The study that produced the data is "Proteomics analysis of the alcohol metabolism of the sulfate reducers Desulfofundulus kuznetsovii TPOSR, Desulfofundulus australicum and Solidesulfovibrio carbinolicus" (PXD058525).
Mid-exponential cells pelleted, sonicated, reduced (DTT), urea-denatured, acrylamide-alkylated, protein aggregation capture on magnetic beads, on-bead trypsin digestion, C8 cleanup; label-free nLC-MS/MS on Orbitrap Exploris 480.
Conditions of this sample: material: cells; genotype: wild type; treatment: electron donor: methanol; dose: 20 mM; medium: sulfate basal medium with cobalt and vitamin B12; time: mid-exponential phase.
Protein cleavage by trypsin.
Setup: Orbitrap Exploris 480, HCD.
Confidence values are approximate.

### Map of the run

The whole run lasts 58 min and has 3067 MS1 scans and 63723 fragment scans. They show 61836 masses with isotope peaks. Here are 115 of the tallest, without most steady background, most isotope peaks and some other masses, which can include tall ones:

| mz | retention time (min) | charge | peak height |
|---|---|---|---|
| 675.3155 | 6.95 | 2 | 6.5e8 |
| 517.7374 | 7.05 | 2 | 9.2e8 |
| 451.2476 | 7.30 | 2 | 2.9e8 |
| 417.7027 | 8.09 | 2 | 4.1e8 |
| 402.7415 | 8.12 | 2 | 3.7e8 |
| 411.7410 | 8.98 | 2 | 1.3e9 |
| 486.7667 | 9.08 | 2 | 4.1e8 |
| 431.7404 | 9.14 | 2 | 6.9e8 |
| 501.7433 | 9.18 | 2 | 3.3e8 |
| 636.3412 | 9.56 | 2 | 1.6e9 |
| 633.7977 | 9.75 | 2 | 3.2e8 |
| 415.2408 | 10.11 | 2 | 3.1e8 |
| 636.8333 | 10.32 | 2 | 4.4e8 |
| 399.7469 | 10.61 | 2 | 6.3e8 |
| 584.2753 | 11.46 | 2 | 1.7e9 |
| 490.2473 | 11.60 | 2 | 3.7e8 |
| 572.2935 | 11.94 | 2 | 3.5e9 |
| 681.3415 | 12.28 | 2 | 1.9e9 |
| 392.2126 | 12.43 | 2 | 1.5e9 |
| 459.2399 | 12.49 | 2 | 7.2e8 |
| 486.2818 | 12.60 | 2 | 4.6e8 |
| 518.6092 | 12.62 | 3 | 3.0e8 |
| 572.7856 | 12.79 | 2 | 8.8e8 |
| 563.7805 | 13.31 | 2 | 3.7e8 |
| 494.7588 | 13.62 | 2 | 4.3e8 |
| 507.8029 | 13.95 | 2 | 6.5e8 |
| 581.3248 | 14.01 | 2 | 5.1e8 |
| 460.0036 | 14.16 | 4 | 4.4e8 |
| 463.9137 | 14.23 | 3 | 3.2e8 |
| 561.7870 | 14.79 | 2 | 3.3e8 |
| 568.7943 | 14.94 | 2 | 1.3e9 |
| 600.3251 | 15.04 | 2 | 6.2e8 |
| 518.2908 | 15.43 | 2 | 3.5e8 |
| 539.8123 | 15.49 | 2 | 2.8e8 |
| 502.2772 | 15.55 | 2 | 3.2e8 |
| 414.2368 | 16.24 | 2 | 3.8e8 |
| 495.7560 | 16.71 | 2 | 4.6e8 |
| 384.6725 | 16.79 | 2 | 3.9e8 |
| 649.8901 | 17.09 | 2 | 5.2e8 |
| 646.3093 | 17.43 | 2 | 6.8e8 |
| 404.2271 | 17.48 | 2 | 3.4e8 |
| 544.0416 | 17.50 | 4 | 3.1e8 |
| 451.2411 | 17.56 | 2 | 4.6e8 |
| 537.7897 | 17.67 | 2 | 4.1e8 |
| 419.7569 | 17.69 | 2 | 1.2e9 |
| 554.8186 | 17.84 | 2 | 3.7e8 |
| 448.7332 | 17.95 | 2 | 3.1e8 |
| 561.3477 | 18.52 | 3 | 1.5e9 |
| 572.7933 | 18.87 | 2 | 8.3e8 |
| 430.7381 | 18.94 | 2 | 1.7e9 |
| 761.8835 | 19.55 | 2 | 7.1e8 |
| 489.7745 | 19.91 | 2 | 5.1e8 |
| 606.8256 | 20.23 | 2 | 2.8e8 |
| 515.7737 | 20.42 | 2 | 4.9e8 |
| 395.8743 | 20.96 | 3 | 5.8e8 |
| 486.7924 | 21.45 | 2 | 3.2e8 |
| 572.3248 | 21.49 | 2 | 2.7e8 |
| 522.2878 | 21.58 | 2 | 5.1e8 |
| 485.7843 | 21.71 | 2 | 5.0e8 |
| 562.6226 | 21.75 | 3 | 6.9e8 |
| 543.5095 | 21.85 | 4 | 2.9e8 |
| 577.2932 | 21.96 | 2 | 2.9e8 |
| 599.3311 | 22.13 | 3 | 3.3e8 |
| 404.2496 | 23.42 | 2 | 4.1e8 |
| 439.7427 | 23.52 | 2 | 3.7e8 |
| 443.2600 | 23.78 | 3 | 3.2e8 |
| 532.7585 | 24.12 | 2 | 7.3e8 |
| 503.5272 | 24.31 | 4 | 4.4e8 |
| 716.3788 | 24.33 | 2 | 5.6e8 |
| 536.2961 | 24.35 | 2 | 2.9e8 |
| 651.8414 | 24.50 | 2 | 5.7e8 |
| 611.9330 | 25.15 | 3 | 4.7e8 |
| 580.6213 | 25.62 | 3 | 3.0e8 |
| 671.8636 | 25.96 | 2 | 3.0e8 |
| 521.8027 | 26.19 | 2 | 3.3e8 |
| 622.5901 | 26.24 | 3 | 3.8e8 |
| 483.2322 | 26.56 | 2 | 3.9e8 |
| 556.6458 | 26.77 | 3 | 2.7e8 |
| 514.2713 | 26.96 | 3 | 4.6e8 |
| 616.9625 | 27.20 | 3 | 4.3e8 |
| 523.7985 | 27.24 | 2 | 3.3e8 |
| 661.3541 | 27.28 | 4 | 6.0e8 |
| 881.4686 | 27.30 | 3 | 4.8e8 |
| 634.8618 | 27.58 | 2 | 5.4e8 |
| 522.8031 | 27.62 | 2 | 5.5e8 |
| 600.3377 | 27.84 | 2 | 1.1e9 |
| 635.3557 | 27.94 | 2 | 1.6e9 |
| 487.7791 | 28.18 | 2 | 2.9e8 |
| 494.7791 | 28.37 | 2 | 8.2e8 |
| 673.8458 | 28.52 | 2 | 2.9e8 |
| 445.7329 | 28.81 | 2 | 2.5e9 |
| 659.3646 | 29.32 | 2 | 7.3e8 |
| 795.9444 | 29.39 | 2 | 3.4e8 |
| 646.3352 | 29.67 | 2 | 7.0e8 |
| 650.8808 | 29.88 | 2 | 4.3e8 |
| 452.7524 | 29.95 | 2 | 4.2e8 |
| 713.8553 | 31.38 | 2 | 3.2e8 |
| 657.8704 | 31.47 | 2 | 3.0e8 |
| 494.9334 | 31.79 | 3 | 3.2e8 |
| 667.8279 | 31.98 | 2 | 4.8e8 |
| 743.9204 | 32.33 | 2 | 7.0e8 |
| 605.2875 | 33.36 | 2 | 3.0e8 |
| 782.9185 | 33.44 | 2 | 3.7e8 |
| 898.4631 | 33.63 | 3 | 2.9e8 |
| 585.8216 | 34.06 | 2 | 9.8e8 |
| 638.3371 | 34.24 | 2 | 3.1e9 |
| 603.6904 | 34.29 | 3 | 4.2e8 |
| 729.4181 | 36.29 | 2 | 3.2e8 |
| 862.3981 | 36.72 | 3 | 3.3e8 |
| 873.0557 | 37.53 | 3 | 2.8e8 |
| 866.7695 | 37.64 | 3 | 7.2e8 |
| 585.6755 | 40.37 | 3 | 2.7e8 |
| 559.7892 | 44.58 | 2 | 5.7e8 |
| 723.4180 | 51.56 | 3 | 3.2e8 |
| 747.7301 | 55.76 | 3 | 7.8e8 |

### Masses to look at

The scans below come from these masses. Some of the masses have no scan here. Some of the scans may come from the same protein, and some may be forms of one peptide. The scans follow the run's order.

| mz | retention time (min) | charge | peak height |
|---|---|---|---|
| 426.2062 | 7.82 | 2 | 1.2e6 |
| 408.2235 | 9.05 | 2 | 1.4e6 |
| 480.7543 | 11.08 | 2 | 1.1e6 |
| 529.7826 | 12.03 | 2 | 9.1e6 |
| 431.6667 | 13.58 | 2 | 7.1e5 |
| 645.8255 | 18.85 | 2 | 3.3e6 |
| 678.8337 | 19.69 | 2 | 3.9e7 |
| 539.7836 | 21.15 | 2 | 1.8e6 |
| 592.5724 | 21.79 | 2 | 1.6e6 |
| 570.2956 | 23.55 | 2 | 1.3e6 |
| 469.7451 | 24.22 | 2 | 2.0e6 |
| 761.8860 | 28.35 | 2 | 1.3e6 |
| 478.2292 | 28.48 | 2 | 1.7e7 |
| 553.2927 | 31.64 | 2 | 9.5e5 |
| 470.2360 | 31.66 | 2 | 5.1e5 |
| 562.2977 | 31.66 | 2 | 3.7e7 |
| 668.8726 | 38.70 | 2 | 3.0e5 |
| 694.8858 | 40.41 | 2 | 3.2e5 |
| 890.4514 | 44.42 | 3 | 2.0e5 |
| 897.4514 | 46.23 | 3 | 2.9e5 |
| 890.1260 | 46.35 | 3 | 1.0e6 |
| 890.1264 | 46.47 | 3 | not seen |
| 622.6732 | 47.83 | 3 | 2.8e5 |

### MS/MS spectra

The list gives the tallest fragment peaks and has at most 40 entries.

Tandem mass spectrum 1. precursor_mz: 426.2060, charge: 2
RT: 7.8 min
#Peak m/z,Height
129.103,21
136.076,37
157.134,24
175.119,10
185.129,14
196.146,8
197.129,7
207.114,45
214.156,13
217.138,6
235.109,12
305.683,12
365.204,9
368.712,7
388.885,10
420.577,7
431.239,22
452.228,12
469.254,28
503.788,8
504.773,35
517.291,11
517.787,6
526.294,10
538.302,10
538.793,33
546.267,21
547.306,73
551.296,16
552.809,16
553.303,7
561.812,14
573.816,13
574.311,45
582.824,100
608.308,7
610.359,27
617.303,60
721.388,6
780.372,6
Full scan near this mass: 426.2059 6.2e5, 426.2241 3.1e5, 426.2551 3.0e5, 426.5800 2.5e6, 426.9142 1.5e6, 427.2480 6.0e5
Explained peaks: 136.08 [immonium Y]; 175.12 [y1]; 207.11 [a2]; 235.11 [b2]; 431.24 [y4]; 546.27 [y5]; 617.30 [y6]; 780.37 [y7]
Possible peptides:
* AYADQGAR (99%)
Protein: Branched-chain amino acid ABC transporter substrate-binding protein (C3Y92_19085, A0A4P6HRQ9, Solidesulfovibrio carbinolicus)

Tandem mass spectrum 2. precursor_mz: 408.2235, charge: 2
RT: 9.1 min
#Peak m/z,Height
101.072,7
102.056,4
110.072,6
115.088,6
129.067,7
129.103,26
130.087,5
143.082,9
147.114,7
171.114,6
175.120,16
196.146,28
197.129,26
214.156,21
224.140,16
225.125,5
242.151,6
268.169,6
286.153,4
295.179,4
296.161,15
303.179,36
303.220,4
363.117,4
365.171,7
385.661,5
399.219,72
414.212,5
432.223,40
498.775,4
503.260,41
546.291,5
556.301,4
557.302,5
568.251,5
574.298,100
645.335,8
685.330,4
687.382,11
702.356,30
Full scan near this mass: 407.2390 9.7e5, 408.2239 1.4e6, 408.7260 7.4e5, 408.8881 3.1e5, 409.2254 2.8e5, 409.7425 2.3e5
Explained peaks: 101.07 [a1]; 102.06 [immonium E]; 115.09 [internal-AA-28]; 129.07 [internal-GA]; 143.08 [internal-AA]; 175.12 [y1]; 214.16 [a2]; 224.14 [b2-18]; 225.13 [b2-17]; 242.15 [b2]; 286.15 [y3-17]; 295.18 [b3-18]; 296.16 [b3-17]; 303.18 [y3]; 399.22 [prec-18^2+]; 414.21 [y4-18]; 432.22 [y4]; 503.26 [y5]; 574.30 [y6]; 687.38 [y7]
Possible peptides:
* QLAAEGAR (98%)
Protein: Branched-chain amino acid ABC transporter substrate-binding protein (C3Y92_19085, A0A4P6HRQ9, Solidesulfovibrio carbinolicus)

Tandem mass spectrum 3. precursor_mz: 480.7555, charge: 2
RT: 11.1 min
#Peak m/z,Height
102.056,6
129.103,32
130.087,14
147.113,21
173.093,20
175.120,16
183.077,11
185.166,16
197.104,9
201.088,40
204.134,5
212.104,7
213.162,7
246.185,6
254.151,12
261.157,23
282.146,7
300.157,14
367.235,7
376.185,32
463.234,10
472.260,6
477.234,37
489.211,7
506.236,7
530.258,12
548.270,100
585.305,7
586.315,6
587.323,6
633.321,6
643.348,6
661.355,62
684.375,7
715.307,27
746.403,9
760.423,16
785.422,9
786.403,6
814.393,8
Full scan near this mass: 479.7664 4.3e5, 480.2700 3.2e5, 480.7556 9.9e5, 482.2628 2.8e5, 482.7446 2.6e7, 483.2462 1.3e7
Explained peaks: 102.06 [a1]; 129.10 [y1-18]; 130.09 [y1-17]; 147.11 [y1]; 173.09 [a2]; 183.08 [b2-18]; 185.17 [internal-VI-28]; 201.09 [b2]; 204.13 [y2]; 213.16 [internal-VI]; 261.16 [y3]; 282.15 [b3-18]; 300.16 [b3]; 376.19 [y4]; 477.23 [y5]; 530.26 [y6-18]; 548.27 [y6]; 643.35 [y7-18]; 661.36 [y7]; 760.42 [y8]; 786.40 [a9]; 814.39 [b9]
Possible peptides:
* EAVIATN(deam)GGK (99%)
Protein: Aminotransferase (C3Y92_19775, A0A4P6HQE7, Solidesulfovibrio carbinolicus)

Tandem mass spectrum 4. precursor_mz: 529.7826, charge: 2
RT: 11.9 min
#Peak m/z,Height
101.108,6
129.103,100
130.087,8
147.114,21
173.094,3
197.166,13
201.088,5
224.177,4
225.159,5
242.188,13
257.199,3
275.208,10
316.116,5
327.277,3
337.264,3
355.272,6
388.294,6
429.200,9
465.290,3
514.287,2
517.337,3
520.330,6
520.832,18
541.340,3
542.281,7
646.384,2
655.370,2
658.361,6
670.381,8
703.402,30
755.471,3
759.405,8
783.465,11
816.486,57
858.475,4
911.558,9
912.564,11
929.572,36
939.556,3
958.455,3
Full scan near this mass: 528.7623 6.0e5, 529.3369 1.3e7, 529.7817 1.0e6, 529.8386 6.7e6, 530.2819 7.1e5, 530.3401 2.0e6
Explained peaks: 101.11 [immonium K]; 129.10 [y1-18]; 130.09 [y1-17]; 147.11 [y1]; 173.09 [a2]; 201.09 [b2]; 257.20 [y2-18]; 275.21 [y2]; 658.36 [y5]; 759.41 [y6]; 858.48 [y7]
Possible peptides:
* EAVTGYYKK (90%)
Protein: Aminotransferase (C3Y92_19775, A0A4P6HQE7, Solidesulfovibrio carbinolicus)
Probable second peptide in the scan: KLIGEELKK, 2+, precursor 529.34. Ions: 242.19 [b2]; 355.27 [b3]; 388.29 [y3]; 517.34 [y4]; 541.34 [b5]; 646.38 [y5]; 670.38 [b6]; 703.40 [y6]; 783.47 [b7]; 816.49 [y7]; 911.56 [b8]; 929.57 [y8]

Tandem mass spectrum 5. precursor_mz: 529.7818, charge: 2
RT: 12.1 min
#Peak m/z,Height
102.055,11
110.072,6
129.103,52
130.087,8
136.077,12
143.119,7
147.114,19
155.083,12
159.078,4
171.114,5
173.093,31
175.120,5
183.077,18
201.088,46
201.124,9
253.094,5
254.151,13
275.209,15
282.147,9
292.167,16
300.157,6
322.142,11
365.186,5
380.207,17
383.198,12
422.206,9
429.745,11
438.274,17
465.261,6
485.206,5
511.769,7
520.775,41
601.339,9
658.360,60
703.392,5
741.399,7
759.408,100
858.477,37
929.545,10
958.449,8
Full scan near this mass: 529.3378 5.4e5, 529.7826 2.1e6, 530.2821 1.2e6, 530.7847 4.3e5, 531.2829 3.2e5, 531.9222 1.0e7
Same precursor as scan 4 and at about the same time. Recurring here: that scan's b2, y1, y2, y5, y6 and y7.
Explained peaks: 102.06 [a1]; 129.10 [y1-18]; 130.09 [y1-17]; 136.08 [immonium Y]; 143.12 [internal-AV-28]; 147.11 [y1]; 159.08 [internal-TG]; 171.11 [internal-AV]; 173.09 [a2]; 183.08 [b2-18]; 201.09 [b2]; 201.12 [internal-VT]; 275.21 [y2]; 282.15 [b3-18]; 292.17 [internal-YK]; 300.16 [b3]; 322.14 [internal-TGY]; 380.21 [y6^2+]; 383.20 [b4-18]; 429.75 [y7^2+]; 438.27 [y3]; 465.26 [y8^2+]; 485.21 [internal-TGYY]; 520.78 [prec-18^2+]; 601.34 [y4]; 658.36 [y5]; 741.40 [y6-18]; 759.41 [y6]; 858.48 [y7]
Possible peptides:
* EAVTGYYKK (99%)
Protein: Aminotransferase (C3Y92_19775, A0A4P6HQE7, Solidesulfovibrio carbinolicus)

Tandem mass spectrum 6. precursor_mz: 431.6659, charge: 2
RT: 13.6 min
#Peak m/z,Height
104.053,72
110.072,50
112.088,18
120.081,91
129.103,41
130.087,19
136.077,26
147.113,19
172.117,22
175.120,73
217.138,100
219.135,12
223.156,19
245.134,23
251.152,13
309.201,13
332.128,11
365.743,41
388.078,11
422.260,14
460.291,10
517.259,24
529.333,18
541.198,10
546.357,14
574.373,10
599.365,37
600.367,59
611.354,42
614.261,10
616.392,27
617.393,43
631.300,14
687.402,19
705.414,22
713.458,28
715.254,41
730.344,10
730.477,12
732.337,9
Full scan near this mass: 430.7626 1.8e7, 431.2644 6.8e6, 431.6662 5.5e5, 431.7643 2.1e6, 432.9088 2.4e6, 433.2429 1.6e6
Explained peaks: nothing assigned
Possible peptides: none found

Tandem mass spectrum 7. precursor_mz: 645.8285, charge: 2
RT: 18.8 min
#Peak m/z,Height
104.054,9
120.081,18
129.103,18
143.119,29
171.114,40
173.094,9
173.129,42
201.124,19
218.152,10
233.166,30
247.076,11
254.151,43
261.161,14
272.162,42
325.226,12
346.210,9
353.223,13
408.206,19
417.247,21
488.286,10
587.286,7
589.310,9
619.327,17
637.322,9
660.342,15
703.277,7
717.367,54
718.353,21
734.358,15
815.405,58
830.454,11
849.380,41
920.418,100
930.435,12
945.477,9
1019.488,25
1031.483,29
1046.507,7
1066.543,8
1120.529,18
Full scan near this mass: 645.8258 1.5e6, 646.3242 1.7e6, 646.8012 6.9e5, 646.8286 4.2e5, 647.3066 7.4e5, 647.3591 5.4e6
Explained peaks: 104.05 [immonium M]; 129.10 [y1-18]; 143.12 [a2]; 171.11 [b2]; 173.09 [internal-AT]; 201.12 [y2-17]; 218.15 [y2]; 247.08 [internal-DM]; 254.15 [b3-18]; 272.16 [b3]; 346.21 [y3]; 353.22 [b4-18]; 417.25 [y4]; 488.29 [y5]; 587.29 [y12-18^2+]; 619.33 [y6]; 734.36 [y7]; 849.38 [y8]; 920.42 [y9]; 1019.49 [y10]; 1120.53 [y11]
Possible peptides:
* VATVADDMAAQAK (99%)
Protein: Branched-chain amino acid ABC transporter substrate-binding protein (C3Y92_19085, A0A4P6HRQ9, Solidesulfovibrio carbinolicus)

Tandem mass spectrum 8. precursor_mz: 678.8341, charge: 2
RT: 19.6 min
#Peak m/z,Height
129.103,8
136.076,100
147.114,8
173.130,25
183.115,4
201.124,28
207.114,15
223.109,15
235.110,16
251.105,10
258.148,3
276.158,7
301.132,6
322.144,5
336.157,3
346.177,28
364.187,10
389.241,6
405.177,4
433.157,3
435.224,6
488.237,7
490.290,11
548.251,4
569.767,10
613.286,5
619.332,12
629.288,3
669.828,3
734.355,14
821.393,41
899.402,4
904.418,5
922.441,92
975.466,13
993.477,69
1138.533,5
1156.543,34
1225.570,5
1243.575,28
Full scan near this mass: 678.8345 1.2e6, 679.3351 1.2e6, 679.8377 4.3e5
Explained peaks: 129.10 [y1-18]; 136.08 [immonium Y]; 147.11 [y1]; 173.13 [a2]; 183.12 [b2-18]; 201.12 [b2]; 207.11 [internal-YA-28]; 223.11 [internal-SY-28]; 235.11 [internal-YA]; 251.11 [internal-SY]; 258.15 [y2-18]; 276.16 [y2]; 322.14 [internal-SYA]; 336.16 [internal-YAT]; 346.18 [b3-18]; 364.19 [b3]; 389.24 [y3]; 433.16 [internal-TSDE]; 435.22 [b4]; 488.24 [y9-18^2+]; 490.29 [y4]; 569.77 [y10-18^2+]; 613.29 [y11-18^2+]; 619.33 [y5]; 669.83 [prec-18^2+]; 734.36 [y6]; 821.39 [y7]; 922.44 [y8]; 975.47 [y9-18]; 993.48 [y9]; 1138.53 [y10-18]; 1156.54 [y10]; 1225.57 [y11-18]; 1243.58 [y11]
Possible peptides:
* LSYATSDETLEK (99%)
Protein: Aminotransferase (C3Y92_19775, A0A4P6HQE7, Solidesulfovibrio carbinolicus)

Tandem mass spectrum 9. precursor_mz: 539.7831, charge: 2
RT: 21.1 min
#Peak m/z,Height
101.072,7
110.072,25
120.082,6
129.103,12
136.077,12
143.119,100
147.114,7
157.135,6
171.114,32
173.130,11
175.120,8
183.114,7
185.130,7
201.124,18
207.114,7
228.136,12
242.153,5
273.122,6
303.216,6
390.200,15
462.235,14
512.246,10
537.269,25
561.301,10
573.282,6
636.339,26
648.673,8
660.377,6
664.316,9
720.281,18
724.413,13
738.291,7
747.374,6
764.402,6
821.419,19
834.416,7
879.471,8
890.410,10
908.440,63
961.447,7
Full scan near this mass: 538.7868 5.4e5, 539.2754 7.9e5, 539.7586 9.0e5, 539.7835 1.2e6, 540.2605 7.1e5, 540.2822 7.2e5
Explained peaks: 101.07 [immonium Q]; 120.08 [immonium F]; 129.10 [y1-18]; 143.12 [a2]; 147.11 [y1]; 171.11 [b2]; 173.13 [internal-LS-28]; 183.11 [internal-LS-18]; 201.12 [internal-LS]; 228.14 [internal-QV]; 273.12 [internal-SGQ]; 390.20 [y4]; 537.27 [y5]; 636.34 [y6]; 747.37 [y7-17]; 764.40 [y7]; 821.42 [y8]
Possible peptides:
* GLSGQVFGGEK (99%)
Protein: Phosphoribosyltransferase (C3Y92_10610, A0A4P6HQW3, Solidesulfovibrio carbinolicus)

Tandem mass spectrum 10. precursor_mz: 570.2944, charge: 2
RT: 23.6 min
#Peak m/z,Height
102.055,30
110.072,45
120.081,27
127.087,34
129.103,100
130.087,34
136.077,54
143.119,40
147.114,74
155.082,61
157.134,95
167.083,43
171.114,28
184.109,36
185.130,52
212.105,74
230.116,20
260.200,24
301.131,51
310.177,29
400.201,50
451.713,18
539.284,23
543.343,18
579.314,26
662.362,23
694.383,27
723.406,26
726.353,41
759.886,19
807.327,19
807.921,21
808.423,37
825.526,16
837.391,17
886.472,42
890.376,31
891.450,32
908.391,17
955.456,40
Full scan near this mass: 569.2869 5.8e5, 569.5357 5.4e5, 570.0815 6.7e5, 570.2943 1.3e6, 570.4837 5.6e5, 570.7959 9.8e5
Explained peaks: 120.08 [immonium F]; 129.10 [y1-18]; 130.09 [y1-17]; 147.11 [y1]; 157.13 [a2]; 185.13 [b2]; 260.20 [y2]; 579.31 [y5]; 726.35 [y6]; 837.39 [y7-17]; 955.46 [y8]
Possible peptides:
* ALTQM(ox)GDFLK (99%)
Protein: Aminotransferase (C3Y92_19775, A0A4P6HQE7, Solidesulfovibrio carbinolicus)

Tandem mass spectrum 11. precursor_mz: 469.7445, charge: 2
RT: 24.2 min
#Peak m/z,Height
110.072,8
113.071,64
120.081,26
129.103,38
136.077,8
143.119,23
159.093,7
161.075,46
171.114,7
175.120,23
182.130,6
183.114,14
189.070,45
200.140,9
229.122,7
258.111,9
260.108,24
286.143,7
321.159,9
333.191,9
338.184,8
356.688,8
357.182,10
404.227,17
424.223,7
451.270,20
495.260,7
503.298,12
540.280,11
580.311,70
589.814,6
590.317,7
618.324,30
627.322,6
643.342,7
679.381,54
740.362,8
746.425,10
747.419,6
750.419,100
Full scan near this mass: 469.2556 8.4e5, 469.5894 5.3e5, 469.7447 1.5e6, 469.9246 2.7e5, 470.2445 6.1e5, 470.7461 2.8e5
Explained peaks: 136.08 [immonium Y]; 143.12 [internal-AV-28]; 161.08 [a2]; 171.11 [internal-AV]; 175.12 [y1]; 189.07 [b2]; 229.12 [internal-VE]; 260.11 [b3]; 321.16 [y2-17]; 338.18 [y2]; 451.27 [y3]; 580.31 [y4]; 679.38 [y5]; 750.42 [y6]
Possible peptides:
* GMAVELYR (99%)
Protein: Branched-chain amino acid ABC transporter substrate-binding protein (C3Y92_19085, A0A4P6HRQ9, Solidesulfovibrio carbinolicus)
Probable second peptide in the scan: QVVDAFKDVASAR, 3+, precursor 469.26. Ions: 333.19 [y3]; 404.23 [y4]; 503.30 [y5]; 618.32 [y6]; 746.43 [y7]

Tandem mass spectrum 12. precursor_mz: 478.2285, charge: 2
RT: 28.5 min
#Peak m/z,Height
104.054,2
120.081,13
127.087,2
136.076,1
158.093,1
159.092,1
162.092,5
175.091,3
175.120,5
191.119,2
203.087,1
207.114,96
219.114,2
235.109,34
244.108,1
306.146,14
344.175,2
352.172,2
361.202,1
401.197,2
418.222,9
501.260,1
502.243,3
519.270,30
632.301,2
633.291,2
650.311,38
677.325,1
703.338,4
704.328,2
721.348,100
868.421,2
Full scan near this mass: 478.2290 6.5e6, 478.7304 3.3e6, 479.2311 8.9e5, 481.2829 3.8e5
Explained peaks: 104.05 [immonium M]; 120.08 [immonium F]; 158.09 [y1-17]; 159.09 [immonium W]; 175.09 [internal-AM-28]; 175.12 [y1]; 191.12 [internal-FA-28]; 203.09 [internal-AM]; 207.11 [a2]; 219.11 [internal-FA]; 235.11 [b2]; 244.11 [internal-GW]; 306.15 [b3]; 344.18 [y2-17]; 352.17 [y6-18^2+]; 361.20 [y2]; 401.20 [y3-17]; 418.22 [y3]; 501.26 [y4-18]; 502.24 [y4-17]; 519.27 [y4]; 632.30 [y5-18]; 650.31 [y5]; 703.34 [y6-18]; 704.33 [y6-17]; 721.35 [y6]; 868.42 [y7]
Possible peptides:
* SFAMTGWR (98%)
Protein: Aminotransferase (C3Y92_19775, A0A4P6HQE7, Solidesulfovibrio carbinolicus)

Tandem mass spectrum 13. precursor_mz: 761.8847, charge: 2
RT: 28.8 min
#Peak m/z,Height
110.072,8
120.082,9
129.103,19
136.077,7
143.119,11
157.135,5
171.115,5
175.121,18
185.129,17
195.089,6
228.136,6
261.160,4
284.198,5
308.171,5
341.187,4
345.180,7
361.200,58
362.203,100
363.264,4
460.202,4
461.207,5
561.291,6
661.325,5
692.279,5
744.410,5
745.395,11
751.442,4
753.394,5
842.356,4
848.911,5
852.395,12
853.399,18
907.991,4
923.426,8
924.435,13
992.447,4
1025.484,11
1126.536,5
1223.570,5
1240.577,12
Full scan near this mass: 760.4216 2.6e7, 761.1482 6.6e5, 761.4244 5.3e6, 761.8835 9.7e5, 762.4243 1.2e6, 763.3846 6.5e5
Explained peaks: nothing assigned
Possible peptides: no peptide assigned

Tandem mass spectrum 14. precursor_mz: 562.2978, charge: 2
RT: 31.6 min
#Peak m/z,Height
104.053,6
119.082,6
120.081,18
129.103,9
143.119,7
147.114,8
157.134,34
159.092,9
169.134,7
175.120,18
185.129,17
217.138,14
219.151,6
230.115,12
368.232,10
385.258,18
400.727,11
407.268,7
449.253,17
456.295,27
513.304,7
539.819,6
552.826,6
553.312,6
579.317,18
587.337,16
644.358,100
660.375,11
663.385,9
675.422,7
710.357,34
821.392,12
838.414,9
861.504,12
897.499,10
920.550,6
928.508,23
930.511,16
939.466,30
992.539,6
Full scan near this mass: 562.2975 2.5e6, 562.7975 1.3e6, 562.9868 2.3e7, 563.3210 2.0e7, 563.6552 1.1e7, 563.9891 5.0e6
Against scan 10, this peptide measures about 15.99 Da lighter. Shared peaks include scan 10's b2, y1 and y5. Shifted by that mass: scan 10's y6 to 710.36, y8 to 939.47.
Explained peaks: 104.05 [immonium M]; 120.08 [immonium F]; 129.10 [y1-18]; 147.11 [y1]; 157.13 [a2]; 185.13 [b2]; 407.27 [y3]; 579.32 [y5]; 710.36 [y6]; 821.39 [y7-17]; 838.41 [y7]; 939.47 [y8]
Possible peptides:
* ALTQMGDFLK (99%)
Protein: Aminotransferase (C3Y92_19775, A0A4P6HQE7, Solidesulfovibrio carbinolicus)
Probable second peptide in the scan: GKDIVFVGGGIGMAPLR, 3+, precursor 562.99. Ions: 175.12 [y1]; 385.26 [y3]; 456.30 [y4]; 513.30 [b5]; 587.34 [y5]; 644.36 [y6]; 660.38 [b6]; 928.51 [y10]; 930.51 [b10]

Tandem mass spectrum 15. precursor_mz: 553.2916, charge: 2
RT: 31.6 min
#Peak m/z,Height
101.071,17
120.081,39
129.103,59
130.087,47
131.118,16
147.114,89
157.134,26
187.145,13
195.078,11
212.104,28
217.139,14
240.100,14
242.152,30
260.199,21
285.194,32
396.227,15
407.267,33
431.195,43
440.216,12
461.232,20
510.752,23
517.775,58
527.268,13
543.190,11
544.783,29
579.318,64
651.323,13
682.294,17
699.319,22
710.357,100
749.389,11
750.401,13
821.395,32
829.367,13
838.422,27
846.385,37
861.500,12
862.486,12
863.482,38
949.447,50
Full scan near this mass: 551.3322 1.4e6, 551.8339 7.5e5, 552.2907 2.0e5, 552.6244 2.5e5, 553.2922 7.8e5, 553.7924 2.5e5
Relative to scan 14, this peptide measures about 18.01 Da lighter. Recurring here: scan 14's y1, y3, y5, y6 and y7.
Explained peaks: 101.07 [immonium Q]; 120.08 [immonium F]; 129.10 [y1-18]; 130.09 [y1-17]; 147.11 [y1]; 157.13 [a2]; 212.10 [internal-T(-h2o)Q]; 260.20 [y2]; 396.23 [b4]; 407.27 [y3]; 461.23 [y8^2+]; 517.78 [y9^2+]; 527.27 [b5]; 544.78 [prec-17^2+]; 579.32 [y5]; 682.29 [b7-17]; 699.32 [b7]; 710.36 [y6]; 821.40 [y7-17]; 829.37 [b8-17]; 838.42 [y7]; 846.39 [b8]
Possible peptides:
* ALT(-h2o)QMGDFLK (90%)
Protein: Aminotransferase (C3Y92_19775, A0A4P6HQE7, Solidesulfovibrio carbinolicus)

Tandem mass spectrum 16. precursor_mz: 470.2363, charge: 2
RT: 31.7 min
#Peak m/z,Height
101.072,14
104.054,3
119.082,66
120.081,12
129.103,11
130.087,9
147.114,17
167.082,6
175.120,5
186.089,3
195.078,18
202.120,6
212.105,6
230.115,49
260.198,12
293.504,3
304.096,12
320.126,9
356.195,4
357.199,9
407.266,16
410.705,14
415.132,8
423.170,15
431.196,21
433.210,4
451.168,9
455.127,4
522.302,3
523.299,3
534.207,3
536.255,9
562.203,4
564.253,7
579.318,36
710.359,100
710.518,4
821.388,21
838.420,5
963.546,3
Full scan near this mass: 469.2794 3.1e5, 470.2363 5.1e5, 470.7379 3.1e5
Against scan 14, this peptide measures about 184.12 Da lighter. The two peak together, so the shorter may have broken off the longer in the ion source. Recurring here: scan 14's y1, y3, y5, y6 and y7.
Explained peaks: 101.07 [immonium Q]; 104.05 [immonium M]; 120.08 [immonium F]; 129.10 [y1-18]; 130.09 [y1-17]; 147.11 [y1]; 202.12 [a2]; 212.11 [b2-18]; 230.12 [b2]; 260.20 [y2]; 304.10 [internal-MGD]; 320.13 [internal-GDF]; 407.27 [y3]; 410.71 [y7-18^2+]; 433.21 [internal-GDFL]; 451.17 [internal-MGDF]; 579.32 [y5]; 710.36 [y6]; 821.39 [y7-17]; 838.42 [y7]
Possible peptides:
* TQMGDFLK (99%)
Protein: Aminotransferase (C3Y92_19775, A0A4P6HQE7, Solidesulfovibrio carbinolicus)

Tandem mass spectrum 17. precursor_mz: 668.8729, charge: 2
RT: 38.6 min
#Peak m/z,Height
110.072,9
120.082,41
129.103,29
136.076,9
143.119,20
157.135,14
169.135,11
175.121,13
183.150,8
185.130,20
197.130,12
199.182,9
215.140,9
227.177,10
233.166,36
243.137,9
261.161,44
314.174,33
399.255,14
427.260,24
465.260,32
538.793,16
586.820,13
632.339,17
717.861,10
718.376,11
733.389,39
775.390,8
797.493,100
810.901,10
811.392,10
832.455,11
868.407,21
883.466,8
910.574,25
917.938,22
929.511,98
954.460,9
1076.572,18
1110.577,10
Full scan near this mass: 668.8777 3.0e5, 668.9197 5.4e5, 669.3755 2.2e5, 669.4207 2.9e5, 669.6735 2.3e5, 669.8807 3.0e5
Explained peaks: 120.08 [immonium F]; 169.14 [internal-PV-28]; 175.12 [y1]; 197.13 [internal-PV]; 215.14 [internal-LE-28]; 233.17 [a2]; 243.14 [internal-LE]; 261.16 [b2]; 465.26 [y9^2+]; 538.79 [y10^2+]; 632.34 [y6]; 733.39 [y7]; 832.46 [y8]; 929.51 [y9]; 1076.57 [y10]
Possible peptides:
* LFFPVTGLEASR (99%)
Protein: Branched-chain amino acid ABC transporter substrate-binding protein (C3Y92_19085, A0A4P6HRQ9, Solidesulfovibrio carbinolicus)
Probable second peptide in the scan: ALEIIPVEVVVR, 2+, precursor 668.92. Ions: 185.13 [b2]; 314.17 [b3]; 427.26 [b4]; 797.49 [y7]; 910.57 [y8]

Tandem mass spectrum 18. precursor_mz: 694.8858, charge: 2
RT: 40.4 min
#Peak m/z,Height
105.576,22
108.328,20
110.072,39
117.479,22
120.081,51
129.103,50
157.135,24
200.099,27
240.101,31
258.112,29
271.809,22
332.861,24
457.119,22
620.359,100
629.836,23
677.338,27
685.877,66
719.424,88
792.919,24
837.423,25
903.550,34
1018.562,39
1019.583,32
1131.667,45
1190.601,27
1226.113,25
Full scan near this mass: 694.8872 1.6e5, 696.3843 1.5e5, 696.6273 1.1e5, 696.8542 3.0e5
Explained peaks: 120.08 [immonium F]; 240.10 [b2-18]; 258.11 [b2]; 620.36 [y6]; 685.88 [prec-18^2+]; 719.42 [y7]; 903.55 [y9]; 1018.56 [y10]; 1131.67 [y11]
Possible peptides:
* QEIDALVGAFVAR (90%)
Protein: Branched-chain amino acid ABC transporter substrate-binding protein (C3Y92_19085, A0A4P6HRQ9, Solidesulfovibrio carbinolicus)

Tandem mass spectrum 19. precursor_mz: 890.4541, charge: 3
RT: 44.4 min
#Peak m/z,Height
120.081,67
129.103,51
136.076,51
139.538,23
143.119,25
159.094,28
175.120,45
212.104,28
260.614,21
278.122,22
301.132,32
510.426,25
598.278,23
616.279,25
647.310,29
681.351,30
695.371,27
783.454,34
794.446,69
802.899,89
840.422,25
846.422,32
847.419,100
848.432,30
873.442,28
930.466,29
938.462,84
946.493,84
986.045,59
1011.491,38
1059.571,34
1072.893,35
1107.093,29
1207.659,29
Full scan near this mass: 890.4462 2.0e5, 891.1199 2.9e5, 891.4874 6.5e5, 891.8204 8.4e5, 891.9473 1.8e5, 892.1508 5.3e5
Explained peaks: 120.08 [immonium F]; 175.12 [y1]; 647.31 [y5]; 681.35 [y12-17^2+]; 695.37 [b8]; 794.45 [b9]; 802.90 [y14^2+]; 846.42 [y15^2+]; 847.42 [y7]; 938.46 [y17^2+]; 946.49 [y8]; 1059.57 [y9]
Possible peptides:
* LAGGEPVAVPSSPEN(deam)GFLVTVEDLDR (80%)
Protein: Aminotransferase (C3Y92_19775, A0A4P6HQE7, Solidesulfovibrio carbinolicus), if the peptide is right

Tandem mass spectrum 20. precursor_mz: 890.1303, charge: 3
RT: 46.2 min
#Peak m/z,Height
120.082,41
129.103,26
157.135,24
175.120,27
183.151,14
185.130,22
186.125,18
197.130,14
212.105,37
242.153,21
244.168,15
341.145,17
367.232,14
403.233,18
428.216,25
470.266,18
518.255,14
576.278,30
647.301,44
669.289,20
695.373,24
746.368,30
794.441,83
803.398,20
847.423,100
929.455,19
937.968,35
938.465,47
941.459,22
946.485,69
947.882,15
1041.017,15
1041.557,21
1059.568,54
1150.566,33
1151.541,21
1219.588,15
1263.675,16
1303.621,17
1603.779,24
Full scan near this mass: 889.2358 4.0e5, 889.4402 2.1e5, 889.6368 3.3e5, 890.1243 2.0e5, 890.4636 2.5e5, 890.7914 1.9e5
Explained peaks: 120.08 [immonium F]; 157.14 [a2]; 175.12 [y1]; 185.13 [b2]; 197.13 [internal-PV]; 242.15 [b3]; 341.15 [internal-PEN]; 367.23 [internal-PVAV]; 403.23 [y3]; 428.22 [b5]; 518.26 [y4]; 647.30 [y5]; 695.37 [b8]; 746.37 [y6]; 794.44 [b9]; 847.42 [y7]; 929.46 [y8-17]; 937.97 [y17^2+]; 938.47 [y17^2+ 13C]; 946.49 [y8]; 1041.56 [y9-18]; 1059.57 [y9]; 1263.68 [y11]; 1603.78 [y14]
Possible peptides:
* LAGGEPVAVPSSPENGFLVTVEDLDR (99%)
Protein: Aminotransferase (C3Y92_19775, A0A4P6HQE7, Solidesulfovibrio carbinolicus)

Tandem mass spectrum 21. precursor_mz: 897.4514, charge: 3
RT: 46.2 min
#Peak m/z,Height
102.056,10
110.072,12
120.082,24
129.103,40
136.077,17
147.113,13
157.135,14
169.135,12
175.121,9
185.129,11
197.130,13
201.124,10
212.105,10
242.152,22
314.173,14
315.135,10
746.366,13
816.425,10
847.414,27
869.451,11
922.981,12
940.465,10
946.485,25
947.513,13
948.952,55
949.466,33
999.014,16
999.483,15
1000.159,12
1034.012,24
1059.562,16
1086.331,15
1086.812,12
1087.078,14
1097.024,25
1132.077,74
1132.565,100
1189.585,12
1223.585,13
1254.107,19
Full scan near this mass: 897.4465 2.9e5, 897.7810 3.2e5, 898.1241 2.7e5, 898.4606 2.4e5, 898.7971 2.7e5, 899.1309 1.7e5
Explained peaks: 102.06 [immonium E]; 120.08 [immonium F]; 157.14 [a2]; 175.12 [y1]; 185.13 [b2]; 242.15 [b3]; 746.37 [y6]; 847.41 [y7]; 946.49 [y8]; 948.95 [y17^2+]; 1034.01 [y19^2+]; 1059.56 [y9]; 1132.08 [y21^2+]
Possible peptides:
* LAGGEPVAVPSSPENGFLVTVEDLDR and a sodium ion in place of a proton (+21.982 Da), position not fixed by the fragments (40%)
Protein: Aminotransferase (C3Y92_19775, A0A4P6HQE7, Solidesulfovibrio carbinolicus), if the peptide is right

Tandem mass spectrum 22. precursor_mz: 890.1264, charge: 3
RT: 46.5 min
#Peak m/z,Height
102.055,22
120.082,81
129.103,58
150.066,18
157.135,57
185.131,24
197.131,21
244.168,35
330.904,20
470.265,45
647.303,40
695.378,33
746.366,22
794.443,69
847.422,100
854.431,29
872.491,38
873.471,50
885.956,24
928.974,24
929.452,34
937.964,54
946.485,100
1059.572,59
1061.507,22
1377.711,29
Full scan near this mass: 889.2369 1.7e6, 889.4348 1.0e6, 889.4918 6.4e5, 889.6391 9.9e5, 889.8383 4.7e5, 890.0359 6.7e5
The same precursor as scan 20 and at about the same time. Shared peaks include scan 20's b8, b9, y5, y6, y7, y8, y9 and y17^2+.
Explained peaks: 102.06 [immonium E]; 120.08 [immonium F]; 157.14 [a2]; 185.13 [b2]; 197.13 [internal-PV]; 647.30 [y5]; 695.38 [b8]; 746.37 [y6]; 794.44 [b9]; 847.42 [y7]; 873.47 [b10-18]; 929.45 [y8-17]; 937.96 [y17^2+]; 946.49 [y8]; 1059.57 [y9]; 1377.71 [y12]
Possible peptides:
* LAGGEPVAVPSSPENGFLVTVEDLDR (90%)
Protein: Aminotransferase (C3Y92_19775, A0A4P6HQE7, Solidesulfovibrio carbinolicus)

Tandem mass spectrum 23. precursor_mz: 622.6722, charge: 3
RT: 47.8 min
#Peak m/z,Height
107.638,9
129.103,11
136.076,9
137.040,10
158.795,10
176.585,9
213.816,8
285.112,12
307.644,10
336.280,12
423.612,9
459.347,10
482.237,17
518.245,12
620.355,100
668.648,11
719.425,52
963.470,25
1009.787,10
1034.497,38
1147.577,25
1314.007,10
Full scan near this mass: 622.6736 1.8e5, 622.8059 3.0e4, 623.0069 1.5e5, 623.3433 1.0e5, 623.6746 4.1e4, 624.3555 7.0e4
Explained peaks: 136.08 [immonium Y]; 482.24 [b8^2+]; 620.36 [y6]; 719.43 [y7]; 963.47 [b8]; 1034.50 [b9]; 1147.58 [b10]
Possible peptides:
* ASYRQEIDALVGAFVAR (90%)
Protein: Branched-chain amino acid ABC transporter substrate-binding protein (C3Y92_19085, A0A4P6HRQ9, Solidesulfovibrio carbinolicus)

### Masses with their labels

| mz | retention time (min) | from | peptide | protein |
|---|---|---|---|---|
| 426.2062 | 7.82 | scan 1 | AYADQGAR | Branched-chain amino acid ABC transporter substrate-binding protein (A0A4P6HRQ9) |
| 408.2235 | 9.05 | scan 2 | QLAAEGAR | Branched-chain amino acid ABC transporter substrate-binding protein (A0A4P6HRQ9) |
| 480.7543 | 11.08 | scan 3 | EAVIATN(deam)GGK | Aminotransferase (A0A4P6HQE7) |
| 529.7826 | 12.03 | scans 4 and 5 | EAVTGYYKK | Aminotransferase (A0A4P6HQE7) |
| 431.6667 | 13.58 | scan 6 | unassigned | - |
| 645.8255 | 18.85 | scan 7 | VATVADDMAAQAK | Branched-chain amino acid ABC transporter substrate-binding protein (A0A4P6HRQ9) |
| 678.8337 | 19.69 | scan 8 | LSYATSDETLEK | Aminotransferase (A0A4P6HQE7) |
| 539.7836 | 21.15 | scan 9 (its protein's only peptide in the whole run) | GLSGQVFGGEK | Phosphoribosyltransferase (A0A4P6HQW3) (rests on one peptide) |
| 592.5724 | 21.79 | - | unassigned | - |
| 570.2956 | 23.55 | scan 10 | ALTQM(ox)GDFLK | Aminotransferase (A0A4P6HQE7) |
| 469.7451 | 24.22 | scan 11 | GMAVELYR | Branched-chain amino acid ABC transporter substrate-binding protein (A0A4P6HRQ9) |
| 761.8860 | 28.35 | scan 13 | unassigned | - |
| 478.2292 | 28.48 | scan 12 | SFAMTGWR | Aminotransferase (A0A4P6HQE7) |
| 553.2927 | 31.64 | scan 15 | ALT(-h2o)QMGDFLK | Aminotransferase (A0A4P6HQE7) |
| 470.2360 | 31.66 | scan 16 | TQMGDFLK | Aminotransferase (A0A4P6HQE7) |
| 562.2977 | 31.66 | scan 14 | ALTQMGDFLK | Aminotransferase (A0A4P6HQE7) |
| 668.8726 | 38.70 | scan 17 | LFFPVTGLEASR | Branched-chain amino acid ABC transporter substrate-binding protein (A0A4P6HRQ9) |
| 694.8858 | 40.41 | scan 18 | QEIDALVGAFVAR | Branched-chain amino acid ABC transporter substrate-binding protein (A0A4P6HRQ9) |
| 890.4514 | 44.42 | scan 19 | LAGGEPVAVPSSPEN(deam)GFLVTVEDLDR (uncertain) | Aminotransferase (A0A4P6HQE7), if the peptide is right |
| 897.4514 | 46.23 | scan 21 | LAGGEPVAVPSSPENGFLVTVEDLDR plus a sodium ion in place of a proton (+21.982 Da), site not determined (only a guess) | Aminotransferase (A0A4P6HQE7), if the peptide is right |
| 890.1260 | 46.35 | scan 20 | LAGGEPVAVPSSPENGFLVTVEDLDR | Aminotransferase (A0A4P6HQE7) |
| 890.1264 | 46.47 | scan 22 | LAGGEPVAVPSSPENGFLVTVEDLDR | Aminotransferase (A0A4P6HQE7) |
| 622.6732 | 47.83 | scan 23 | ASYRQEIDALVGAFVAR | Branched-chain amino acid ABC transporter substrate-binding protein (A0A4P6HRQ9) |

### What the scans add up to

- Scans 1, 2, 7, 11, 17, 18 and 23: 7 peptides of Branched-chain amino acid ABC transporter substrate-binding protein (C3Y92_19085, A0A4P6HRQ9, Solidesulfovibrio carbinolicus). These scans cover residues 48-55, 123-142, 155-171, 213-225 and 274-281 of its 420 residues.
- Scans 3, 4, 5, 8, 10, 12, 14, 15, 16, 20 and 22: 7 peptides of Aminotransferase (C3Y92_19775, A0A4P6HQE7, Solidesulfovibrio carbinolicus). These scans cover residues 74-82, 91-100, 133-158, 238-245 and 368-389 of its 392 residues. Scans 19 and 21 may belong here too.